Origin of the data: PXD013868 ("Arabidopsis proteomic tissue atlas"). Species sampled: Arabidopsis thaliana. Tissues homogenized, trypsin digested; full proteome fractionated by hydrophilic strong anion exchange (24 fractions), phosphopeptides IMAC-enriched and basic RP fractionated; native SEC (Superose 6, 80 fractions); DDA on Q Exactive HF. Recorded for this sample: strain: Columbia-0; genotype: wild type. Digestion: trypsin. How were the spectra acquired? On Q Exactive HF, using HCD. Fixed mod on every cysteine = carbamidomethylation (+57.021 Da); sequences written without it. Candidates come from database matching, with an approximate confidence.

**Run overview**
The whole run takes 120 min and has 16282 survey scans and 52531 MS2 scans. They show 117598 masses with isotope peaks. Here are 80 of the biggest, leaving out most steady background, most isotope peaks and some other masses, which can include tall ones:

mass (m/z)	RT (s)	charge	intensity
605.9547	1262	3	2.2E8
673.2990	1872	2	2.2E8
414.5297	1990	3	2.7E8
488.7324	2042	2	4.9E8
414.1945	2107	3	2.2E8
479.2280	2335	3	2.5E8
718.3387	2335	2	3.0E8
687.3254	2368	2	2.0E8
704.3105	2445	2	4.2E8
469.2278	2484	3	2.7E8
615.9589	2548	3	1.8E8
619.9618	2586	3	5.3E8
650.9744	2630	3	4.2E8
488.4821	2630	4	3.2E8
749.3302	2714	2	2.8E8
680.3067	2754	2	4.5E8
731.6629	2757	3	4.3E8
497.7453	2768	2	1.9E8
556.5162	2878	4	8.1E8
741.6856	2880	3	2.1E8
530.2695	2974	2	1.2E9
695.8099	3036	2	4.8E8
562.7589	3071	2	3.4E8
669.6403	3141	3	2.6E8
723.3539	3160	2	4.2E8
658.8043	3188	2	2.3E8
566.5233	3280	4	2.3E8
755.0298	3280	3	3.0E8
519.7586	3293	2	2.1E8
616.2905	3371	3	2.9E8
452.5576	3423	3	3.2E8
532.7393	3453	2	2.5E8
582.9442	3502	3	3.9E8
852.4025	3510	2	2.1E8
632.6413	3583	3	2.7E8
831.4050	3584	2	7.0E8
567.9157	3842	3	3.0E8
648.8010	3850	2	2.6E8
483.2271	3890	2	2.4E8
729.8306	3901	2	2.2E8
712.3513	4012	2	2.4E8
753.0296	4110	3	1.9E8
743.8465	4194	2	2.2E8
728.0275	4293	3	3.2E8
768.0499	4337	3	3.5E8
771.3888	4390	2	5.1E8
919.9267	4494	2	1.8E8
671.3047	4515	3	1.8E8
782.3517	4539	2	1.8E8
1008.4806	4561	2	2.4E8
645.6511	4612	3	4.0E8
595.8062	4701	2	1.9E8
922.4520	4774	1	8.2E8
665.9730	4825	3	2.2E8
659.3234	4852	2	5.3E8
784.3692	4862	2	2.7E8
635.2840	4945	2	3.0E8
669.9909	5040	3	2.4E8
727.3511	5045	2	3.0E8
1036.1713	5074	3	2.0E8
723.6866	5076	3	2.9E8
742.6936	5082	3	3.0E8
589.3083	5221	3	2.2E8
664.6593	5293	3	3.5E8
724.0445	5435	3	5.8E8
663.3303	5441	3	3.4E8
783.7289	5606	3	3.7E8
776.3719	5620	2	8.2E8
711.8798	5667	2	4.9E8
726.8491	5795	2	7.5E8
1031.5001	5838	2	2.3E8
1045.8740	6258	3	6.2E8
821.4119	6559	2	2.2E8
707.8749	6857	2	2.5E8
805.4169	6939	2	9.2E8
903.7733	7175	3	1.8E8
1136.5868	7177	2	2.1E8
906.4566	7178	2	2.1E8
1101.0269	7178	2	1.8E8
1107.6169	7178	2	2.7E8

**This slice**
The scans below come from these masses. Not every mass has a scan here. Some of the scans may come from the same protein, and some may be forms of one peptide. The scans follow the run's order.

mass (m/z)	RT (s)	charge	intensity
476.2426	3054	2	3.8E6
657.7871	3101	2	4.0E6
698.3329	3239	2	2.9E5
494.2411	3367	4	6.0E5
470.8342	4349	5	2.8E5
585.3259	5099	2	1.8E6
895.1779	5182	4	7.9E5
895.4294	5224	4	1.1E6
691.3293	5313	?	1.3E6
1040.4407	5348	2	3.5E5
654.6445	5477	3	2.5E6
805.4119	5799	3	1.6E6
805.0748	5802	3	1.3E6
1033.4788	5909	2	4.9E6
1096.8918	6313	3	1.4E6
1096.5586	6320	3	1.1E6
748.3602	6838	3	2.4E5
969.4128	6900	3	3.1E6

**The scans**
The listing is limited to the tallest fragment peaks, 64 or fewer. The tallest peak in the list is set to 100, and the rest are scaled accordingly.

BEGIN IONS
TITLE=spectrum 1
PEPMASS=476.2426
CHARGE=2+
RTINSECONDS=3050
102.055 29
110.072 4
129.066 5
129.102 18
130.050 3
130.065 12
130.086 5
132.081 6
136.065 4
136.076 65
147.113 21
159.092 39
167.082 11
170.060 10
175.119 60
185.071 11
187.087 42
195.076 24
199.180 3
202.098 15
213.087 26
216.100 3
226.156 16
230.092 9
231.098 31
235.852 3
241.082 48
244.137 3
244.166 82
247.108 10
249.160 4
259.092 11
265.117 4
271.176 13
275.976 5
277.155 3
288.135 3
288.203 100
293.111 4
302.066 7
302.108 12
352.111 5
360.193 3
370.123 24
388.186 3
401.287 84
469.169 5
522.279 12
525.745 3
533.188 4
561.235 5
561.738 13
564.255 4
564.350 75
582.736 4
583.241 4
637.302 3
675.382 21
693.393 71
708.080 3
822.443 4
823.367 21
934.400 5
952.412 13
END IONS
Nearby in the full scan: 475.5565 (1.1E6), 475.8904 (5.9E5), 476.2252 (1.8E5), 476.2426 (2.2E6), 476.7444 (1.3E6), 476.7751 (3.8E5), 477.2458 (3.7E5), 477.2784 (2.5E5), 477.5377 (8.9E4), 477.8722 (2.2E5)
Sequences that fit:
  EEEYLLR	0.60
  EEEYIIR	0.30
  EEEYILR	0.10
Matched peaks (first sequence):
mz,ion
175.119,y1
288.203,y2
401.287,y3
564.350,y4
693.393,y5
822.443,y6
259.092,b2
271.176,y2-17
675.382,y5-18
241.082,b2-18
370.123,b3-18
533.188,b4-18
102.055,a1
231.098,a2
249.160,internal-YL-28
265.117,internal-EY-28
277.155,internal-YL
293.111,internal-EY
136.076,imm Y

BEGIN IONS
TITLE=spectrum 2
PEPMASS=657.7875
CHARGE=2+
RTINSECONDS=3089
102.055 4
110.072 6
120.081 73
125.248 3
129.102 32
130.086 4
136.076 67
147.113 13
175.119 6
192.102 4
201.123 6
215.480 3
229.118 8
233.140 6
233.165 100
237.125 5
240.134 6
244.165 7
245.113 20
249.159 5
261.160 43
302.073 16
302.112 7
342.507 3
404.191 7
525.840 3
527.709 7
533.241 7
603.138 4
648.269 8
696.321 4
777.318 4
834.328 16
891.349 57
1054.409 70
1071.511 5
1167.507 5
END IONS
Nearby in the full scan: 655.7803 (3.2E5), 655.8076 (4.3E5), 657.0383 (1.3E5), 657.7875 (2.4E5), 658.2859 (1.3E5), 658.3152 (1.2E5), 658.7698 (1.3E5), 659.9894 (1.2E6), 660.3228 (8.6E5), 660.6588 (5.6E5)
Sequences that fit:
  FLYGGEDECPK	0.99
Matched peaks:
mz,ion
147.113,y1
244.165,y2
404.191,y3
533.241,y4
648.269,y5
777.318,y6
834.328,y7
891.349,y8
1054.409,y9
527.709,y9^2
1167.507,y10
261.160,b2
129.102,y1-18
130.086,y1-17
233.165,a2
102.055,imm E
120.081,imm F
136.076,imm Y

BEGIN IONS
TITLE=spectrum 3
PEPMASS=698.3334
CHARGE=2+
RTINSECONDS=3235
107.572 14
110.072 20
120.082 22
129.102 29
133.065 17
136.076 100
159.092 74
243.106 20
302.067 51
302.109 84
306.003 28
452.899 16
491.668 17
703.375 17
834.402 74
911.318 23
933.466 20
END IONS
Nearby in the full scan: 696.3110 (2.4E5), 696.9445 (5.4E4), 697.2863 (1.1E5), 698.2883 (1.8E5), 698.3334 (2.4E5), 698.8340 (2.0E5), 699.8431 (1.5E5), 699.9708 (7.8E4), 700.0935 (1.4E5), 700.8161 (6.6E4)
Sequences that fit:
  YGNQVMAEELNK	0.90
Matched peaks:
mz,ion
703.375,y6
834.402,y7
933.466,y8
129.102,y1-18
136.076,imm Y

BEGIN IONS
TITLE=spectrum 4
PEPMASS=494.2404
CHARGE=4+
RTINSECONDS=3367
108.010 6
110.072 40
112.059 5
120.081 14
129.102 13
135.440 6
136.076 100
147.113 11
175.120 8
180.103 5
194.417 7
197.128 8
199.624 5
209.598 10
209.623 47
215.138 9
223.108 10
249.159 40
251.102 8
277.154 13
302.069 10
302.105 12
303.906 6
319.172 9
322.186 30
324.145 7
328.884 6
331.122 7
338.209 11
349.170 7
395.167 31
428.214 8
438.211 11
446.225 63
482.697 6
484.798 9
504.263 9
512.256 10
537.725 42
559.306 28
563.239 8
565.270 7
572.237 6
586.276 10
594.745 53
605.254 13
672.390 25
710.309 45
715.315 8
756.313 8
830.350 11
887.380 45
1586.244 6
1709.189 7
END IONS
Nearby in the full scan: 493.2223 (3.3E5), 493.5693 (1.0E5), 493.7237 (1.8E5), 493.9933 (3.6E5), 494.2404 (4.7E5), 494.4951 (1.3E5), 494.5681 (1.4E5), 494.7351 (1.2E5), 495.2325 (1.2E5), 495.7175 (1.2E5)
Sequences that fit:
  HWEPHSGDQNIILPSDK via the M+1 peak	0.80
  HWEPHSGDQN[+0.9840]IILPSDK	0.10
Matched peaks (first sequence):
mz,ion
147.113,y1
349.170,y3
446.225,y4
559.306,y5
672.390,y6
324.145,b2
537.725,b9^2
594.745,b10^2
129.102,y1-18
428.214,y4-18
756.313,b6-18
110.072,imm H

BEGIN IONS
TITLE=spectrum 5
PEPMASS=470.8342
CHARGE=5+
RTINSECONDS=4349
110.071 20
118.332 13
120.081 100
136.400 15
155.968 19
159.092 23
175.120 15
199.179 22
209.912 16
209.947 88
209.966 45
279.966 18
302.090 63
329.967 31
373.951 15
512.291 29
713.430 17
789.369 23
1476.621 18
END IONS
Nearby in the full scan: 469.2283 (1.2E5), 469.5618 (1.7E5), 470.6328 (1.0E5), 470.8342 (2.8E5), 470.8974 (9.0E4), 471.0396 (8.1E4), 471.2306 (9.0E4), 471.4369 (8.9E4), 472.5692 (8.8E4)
Sequences that fit: no reliable match

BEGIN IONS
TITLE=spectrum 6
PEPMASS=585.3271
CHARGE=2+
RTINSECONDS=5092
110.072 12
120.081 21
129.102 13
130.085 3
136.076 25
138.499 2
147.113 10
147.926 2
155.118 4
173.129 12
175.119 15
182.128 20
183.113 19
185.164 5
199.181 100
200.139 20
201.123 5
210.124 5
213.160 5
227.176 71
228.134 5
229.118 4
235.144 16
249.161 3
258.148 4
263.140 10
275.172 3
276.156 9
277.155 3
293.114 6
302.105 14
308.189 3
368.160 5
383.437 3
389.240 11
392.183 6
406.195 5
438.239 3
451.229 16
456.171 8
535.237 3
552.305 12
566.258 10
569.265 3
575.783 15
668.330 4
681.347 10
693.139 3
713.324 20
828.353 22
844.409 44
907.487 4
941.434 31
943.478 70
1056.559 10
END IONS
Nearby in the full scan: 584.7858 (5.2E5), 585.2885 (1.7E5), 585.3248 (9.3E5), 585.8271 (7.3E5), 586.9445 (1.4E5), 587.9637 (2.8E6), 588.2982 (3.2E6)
Sequences that fit:
  LLVYEYLEK	0.99
Matched peaks:
mz,ion
147.113,y1
276.156,y2
389.240,y3
552.305,y4
681.347,y5
844.409,y6
943.478,y7
1056.559,y8
227.176,b2
129.102,y1-18
130.085,y1-17
258.148,y2-18
199.181,a2
185.164,internal-LV-28
213.160,internal-LV
235.144,internal-VY-28
249.161,internal-YL-28
263.140,internal-VY
277.155,internal-YL
293.114,internal-YE
392.183,internal-VYE
406.195,internal-EYL
535.237,internal-EYLE
569.265,internal-YEYL
136.076,imm Y
Likely co-fragmented peptide: QVLDFDFER, charge 2, m/z 584.79; its peaks: y1 175.119, b2 228.134, y3 451.229, y4 566.258, y5 713.324, y6 828.353, y7 941.434

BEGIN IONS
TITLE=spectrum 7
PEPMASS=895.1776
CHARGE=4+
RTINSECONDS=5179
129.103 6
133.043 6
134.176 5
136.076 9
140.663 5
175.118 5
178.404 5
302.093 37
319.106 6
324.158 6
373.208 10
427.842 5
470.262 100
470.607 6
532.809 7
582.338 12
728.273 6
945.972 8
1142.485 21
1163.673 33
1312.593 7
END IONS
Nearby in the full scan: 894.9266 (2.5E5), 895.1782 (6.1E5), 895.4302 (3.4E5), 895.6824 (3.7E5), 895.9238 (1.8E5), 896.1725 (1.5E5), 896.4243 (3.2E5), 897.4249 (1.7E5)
Sequences that fit:
  KTVGILESHVVPPSDDSELTCGICFDSYPPEK via the M+1 peak	0.60
Matched peaks:
mz,ion
373.208,y3
470.262,y4
1142.485,y9
1312.593,y11
532.809,b10^2
1163.673,b11
582.338,b11^2
945.972,b18^2
129.103,y1-18
319.106,internal-TCG
324.158,internal-PPE
133.043,imm C(cam)
136.076,imm Y

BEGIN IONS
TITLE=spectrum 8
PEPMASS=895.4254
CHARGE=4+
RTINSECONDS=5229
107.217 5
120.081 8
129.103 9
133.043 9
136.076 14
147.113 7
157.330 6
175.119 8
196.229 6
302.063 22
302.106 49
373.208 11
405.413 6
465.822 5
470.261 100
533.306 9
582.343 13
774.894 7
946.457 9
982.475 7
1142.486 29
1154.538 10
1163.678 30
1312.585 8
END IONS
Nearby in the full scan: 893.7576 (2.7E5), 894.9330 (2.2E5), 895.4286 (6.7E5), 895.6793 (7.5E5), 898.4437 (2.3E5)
Sequences that fit:
  KTVGILESHVVPPSDDSELTCGICFDSYPPEK via the M+2 peak	0.60
Matched peaks:
mz,ion
147.113,y1
373.208,y3
470.261,y4
1142.486,y9
1312.585,y11
1163.678,b11
582.343,b11^2
129.103,y1-18
120.081,imm F
133.043,imm C(cam)
136.076,imm Y

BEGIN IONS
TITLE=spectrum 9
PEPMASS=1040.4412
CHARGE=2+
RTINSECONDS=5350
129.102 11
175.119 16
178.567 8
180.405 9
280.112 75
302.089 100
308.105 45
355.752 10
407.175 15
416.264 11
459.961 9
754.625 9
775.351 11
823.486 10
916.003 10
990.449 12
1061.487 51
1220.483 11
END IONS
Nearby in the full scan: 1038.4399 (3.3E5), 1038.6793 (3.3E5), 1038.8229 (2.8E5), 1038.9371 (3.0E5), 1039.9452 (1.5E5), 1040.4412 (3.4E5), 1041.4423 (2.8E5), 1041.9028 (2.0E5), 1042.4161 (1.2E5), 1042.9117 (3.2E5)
Sequences that fit: not identified

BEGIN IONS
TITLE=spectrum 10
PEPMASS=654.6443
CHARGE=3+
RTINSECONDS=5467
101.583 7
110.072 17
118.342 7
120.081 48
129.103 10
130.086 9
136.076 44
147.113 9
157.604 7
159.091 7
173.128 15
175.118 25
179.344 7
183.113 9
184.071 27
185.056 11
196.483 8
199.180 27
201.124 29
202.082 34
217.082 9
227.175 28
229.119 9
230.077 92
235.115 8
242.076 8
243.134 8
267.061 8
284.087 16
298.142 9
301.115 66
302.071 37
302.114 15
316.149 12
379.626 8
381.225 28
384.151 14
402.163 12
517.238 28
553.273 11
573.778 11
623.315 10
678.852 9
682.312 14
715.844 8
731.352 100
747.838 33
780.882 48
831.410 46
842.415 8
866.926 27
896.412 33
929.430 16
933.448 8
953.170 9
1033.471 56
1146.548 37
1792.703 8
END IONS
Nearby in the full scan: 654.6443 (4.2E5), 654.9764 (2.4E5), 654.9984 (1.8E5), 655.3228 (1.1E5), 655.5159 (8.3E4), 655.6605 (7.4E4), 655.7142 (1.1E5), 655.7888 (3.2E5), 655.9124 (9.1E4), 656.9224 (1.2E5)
Sequences that fit:
  NDATVSEVLHDVETYNR	0.99
Matched peaks:
mz,ion
175.118,y1
553.273,y4
682.312,y5
896.412,y7
1033.471,y8
517.238,y8^2
1146.548,y9
573.778,y9^2
623.315,y10^2
731.352,y12^2
780.882,y13^2
831.410,y14^2
866.926,y15^2
230.077,b2
301.115,b3
402.163,b4
284.087,b3-17
384.151,b4-18
202.082,a2
173.128,internal-TV-28
183.113,internal-TV-18
201.124,internal-TV
217.082,internal-SE
229.119,internal-EV
298.142,internal-VSE-18
316.149,internal-VSE
110.072,imm H
136.076,imm Y

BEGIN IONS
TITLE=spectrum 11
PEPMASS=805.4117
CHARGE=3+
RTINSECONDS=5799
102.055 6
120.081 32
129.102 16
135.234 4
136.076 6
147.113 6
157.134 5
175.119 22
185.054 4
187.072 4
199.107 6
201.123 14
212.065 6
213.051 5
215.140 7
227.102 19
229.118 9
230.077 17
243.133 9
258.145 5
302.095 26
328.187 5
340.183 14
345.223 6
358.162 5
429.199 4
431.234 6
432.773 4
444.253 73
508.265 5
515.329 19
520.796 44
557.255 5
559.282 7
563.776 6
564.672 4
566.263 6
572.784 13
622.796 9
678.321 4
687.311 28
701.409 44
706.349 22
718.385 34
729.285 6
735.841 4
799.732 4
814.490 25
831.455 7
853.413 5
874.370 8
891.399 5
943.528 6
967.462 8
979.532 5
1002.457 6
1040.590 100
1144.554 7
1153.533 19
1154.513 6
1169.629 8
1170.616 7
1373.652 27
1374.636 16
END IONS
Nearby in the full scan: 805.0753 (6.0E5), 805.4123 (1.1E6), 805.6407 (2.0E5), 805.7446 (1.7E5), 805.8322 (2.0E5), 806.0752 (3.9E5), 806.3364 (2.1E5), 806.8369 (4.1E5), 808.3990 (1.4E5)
Sequences that fit:
  DNPFREDKELEPEIWAVGLR via the M+1 peak	0.99
Matched peaks:
mz,ion
175.119,y1
345.223,y3
515.329,y5
701.409,y6
814.490,y7
943.528,y8
1040.590,y9
520.796,y9^2
1169.629,y10
230.077,b2
874.370,b7
1002.457,b8
566.263,b9^2
622.796,b10^2
687.311,b11^2
735.841,b12^2
212.065,b2-18
213.051,b2-17
557.255,b9-18^2
678.321,b11-18^2
199.107,internal-EP-28
215.140,internal-EL-28
227.102,internal-EP
243.133,internal-EL
258.145,internal-KE
340.183,internal-LEP
102.055,imm E
120.081,imm F

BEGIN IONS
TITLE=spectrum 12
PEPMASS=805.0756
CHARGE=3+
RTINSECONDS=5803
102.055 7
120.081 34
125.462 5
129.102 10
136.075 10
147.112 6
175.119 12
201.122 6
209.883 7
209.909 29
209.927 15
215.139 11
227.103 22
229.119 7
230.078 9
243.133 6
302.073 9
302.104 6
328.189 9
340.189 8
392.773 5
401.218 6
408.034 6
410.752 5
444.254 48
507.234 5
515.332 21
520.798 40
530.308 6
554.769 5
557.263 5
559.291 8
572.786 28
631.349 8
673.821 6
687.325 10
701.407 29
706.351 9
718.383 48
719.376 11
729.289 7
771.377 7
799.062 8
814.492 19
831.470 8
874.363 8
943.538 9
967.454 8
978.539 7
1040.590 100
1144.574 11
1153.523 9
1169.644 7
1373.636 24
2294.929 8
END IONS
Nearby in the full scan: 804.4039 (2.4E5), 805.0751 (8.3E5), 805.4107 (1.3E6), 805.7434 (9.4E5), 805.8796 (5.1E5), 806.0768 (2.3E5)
Sequences that fit:
  DNPFREDKELEPEIWAVGLR	0.90
Matched peaks:
mz,ion
175.119,y1
515.332,y5
701.407,y6
814.492,y7
943.538,y8
1040.590,y9
520.798,y9^2
1169.644,y10
230.078,b2
874.363,b7
1373.636,b11
687.325,b11^2
557.263,b9-18^2
799.062,precursor-18^3
215.139,internal-EL-28
227.103,internal-EP
243.133,internal-EL
340.189,internal-LEP
102.055,imm E
120.081,imm F

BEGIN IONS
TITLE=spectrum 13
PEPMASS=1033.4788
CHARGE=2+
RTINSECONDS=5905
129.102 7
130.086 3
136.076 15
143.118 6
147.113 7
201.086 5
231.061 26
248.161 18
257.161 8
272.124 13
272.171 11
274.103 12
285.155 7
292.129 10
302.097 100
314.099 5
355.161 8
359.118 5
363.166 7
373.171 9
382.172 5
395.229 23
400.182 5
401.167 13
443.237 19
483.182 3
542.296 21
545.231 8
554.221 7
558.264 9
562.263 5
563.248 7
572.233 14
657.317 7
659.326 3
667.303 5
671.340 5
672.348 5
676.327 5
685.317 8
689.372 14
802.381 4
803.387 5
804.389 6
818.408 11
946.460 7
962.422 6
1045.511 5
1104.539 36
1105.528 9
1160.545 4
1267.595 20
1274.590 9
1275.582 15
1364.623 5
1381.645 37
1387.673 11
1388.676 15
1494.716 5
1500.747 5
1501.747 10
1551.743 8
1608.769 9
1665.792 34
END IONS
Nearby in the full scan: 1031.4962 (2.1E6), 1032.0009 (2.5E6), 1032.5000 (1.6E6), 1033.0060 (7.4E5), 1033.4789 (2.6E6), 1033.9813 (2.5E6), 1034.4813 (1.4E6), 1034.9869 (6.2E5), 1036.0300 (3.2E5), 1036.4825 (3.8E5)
Sequences that fit:
  DDAVGGGINYASQEFFFTK	0.99
Matched peaks:
mz,ion
147.113,y1
248.161,y2
395.229,y3
542.296,y4
689.372,y5
818.408,y6
946.460,y7
1104.539,y9
1267.595,y10
1381.645,y11
1494.716,y12
1551.743,y13
1608.769,y14
1665.792,y15
231.061,b2
302.097,b3
401.167,b4
572.233,b7
685.317,b8
962.422,b10
129.102,y1-18
130.086,y1-17
1364.623,y11-17
554.221,b7-18
667.303,b8-18
274.103,a3
373.171,a4
657.317,a8
285.155,internal-GIN
136.076,imm Y

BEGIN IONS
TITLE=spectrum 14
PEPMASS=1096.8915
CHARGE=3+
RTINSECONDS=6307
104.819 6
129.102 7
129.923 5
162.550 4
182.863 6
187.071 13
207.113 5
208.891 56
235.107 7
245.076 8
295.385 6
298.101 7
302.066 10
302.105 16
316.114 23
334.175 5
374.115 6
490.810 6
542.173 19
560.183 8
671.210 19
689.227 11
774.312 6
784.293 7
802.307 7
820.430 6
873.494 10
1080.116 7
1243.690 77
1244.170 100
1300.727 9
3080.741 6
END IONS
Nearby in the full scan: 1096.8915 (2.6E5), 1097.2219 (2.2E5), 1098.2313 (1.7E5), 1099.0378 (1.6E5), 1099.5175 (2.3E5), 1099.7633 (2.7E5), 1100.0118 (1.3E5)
Sequences that fit:
  EDEGEELPTELNTINSAGGFLVVSPDKLSVK via the M+1 peak	0.55
Matched peaks:
mz,ion
873.494,y8
1080.116,y21^2
1243.690,y24^2
245.076,b2
374.115,b3
560.183,b5
689.227,b6
802.307,b7
129.102,y1-18
542.173,b5-18
671.210,b6-18
784.293,b7-18
774.312,a7
298.101,internal-EGE-18
316.114,internal-EGE

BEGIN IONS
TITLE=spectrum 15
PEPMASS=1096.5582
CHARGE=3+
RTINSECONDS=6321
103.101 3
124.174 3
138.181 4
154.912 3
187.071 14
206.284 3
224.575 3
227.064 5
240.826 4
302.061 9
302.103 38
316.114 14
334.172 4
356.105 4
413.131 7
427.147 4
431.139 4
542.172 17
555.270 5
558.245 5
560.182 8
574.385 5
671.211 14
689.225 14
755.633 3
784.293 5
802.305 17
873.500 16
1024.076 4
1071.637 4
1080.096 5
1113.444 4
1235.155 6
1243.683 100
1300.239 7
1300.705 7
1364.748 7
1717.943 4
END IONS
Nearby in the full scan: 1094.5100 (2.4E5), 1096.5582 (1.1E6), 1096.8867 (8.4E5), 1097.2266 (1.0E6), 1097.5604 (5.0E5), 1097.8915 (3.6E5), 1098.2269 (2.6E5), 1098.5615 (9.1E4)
Sequences that fit:
  EDEGEELPTELNTINSAGGFLVVSPDKLSVK	0.90
Matched peaks:
mz,ion
574.385,y5
873.500,y8
1071.637,y10
1717.943,y17
1080.096,y21^2
1243.683,y24^2
1364.748,y26^2
431.139,b4
560.182,b5
689.225,b6
802.305,b7
1235.155,y24-17^2
227.064,b2-18
356.105,b3-18
413.131,b4-18
542.172,b5-18
671.211,b6-18
784.293,b7-18
187.071,internal-EG
316.114,internal-EGE

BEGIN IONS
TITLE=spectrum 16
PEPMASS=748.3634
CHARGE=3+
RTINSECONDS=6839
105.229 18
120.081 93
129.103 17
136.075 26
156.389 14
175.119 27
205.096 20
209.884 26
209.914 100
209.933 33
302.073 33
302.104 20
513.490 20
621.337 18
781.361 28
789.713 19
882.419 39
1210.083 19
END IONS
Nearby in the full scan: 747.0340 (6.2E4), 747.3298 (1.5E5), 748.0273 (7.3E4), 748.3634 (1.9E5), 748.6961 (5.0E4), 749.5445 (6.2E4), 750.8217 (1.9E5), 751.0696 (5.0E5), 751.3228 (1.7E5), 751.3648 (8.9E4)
Sequences that fit: unassigned

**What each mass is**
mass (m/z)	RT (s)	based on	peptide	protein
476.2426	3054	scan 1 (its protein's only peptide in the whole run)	EEEYLLR (I or L uncertain)	CID domain-containing protein (A0A5S9Y2V8) (or a close relative) (rests on one peptide)
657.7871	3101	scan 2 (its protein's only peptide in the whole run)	FLYGGEDECPK	EDA30 (rests on one peptide)
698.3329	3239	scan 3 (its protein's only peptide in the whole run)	YGNQVMAEELNK	GATA (rests on one peptide)
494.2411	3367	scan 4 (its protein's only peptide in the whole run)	HWEPHSGDQNIILPSDK via the M+1 peak (uncertain)	At3g59020 (rests on one peptide)
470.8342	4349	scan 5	unknown	-
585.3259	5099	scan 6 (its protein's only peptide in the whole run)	LLVYEYLEK	T1N24.22 (rests on one peptide)
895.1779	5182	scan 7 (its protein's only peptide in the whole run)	KTVGILESHVVPPSDDSELTCGICFDSYPPEK via the M+1 peak (uncertain)	ARI7, if the peptide is right (rests on one peptide)
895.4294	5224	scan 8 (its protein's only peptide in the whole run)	KTVGILESHVVPPSDDSELTCGICFDSYPPEK via the M+2 peak (uncertain)	ARI7, if the peptide is right (rests on one peptide)
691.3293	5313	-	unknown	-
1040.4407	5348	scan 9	unknown	-
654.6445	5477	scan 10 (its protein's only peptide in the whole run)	NDATVSEVLHDVETYNR	E3 ubiquitin-protein ligase RNF170-like protein (DUF 1232) (F4I1E4) (rests on one peptide)
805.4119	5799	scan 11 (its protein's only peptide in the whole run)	DNPFREDKELEPEIWAVGLR via the M+1 peak	HIPL1 (rests on one peptide)
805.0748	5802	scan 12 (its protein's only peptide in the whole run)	DNPFREDKELEPEIWAVGLR	HIPL1 (rests on one peptide)
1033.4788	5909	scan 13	DDAVGGGINYASQEFFFTK	RANBPM
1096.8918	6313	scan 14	EDEGEELPTELNTINSAGGFLVVSPDKLSVK via the M+1 peak (uncertain)	RANBPM, if the peptide is right
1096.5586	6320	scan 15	EDEGEELPTELNTINSAGGFLVVSPDKLSVK	RANBPM
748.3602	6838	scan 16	unknown	-
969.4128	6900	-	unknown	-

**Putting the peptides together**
- Scans 13 and 15: 2 peptides of Ran-binding protein M homolog (RANBPM, F4HYD7). These scans cover residues 43-73 and 163-181 of its 467 residues. Scan 14 may belong here too.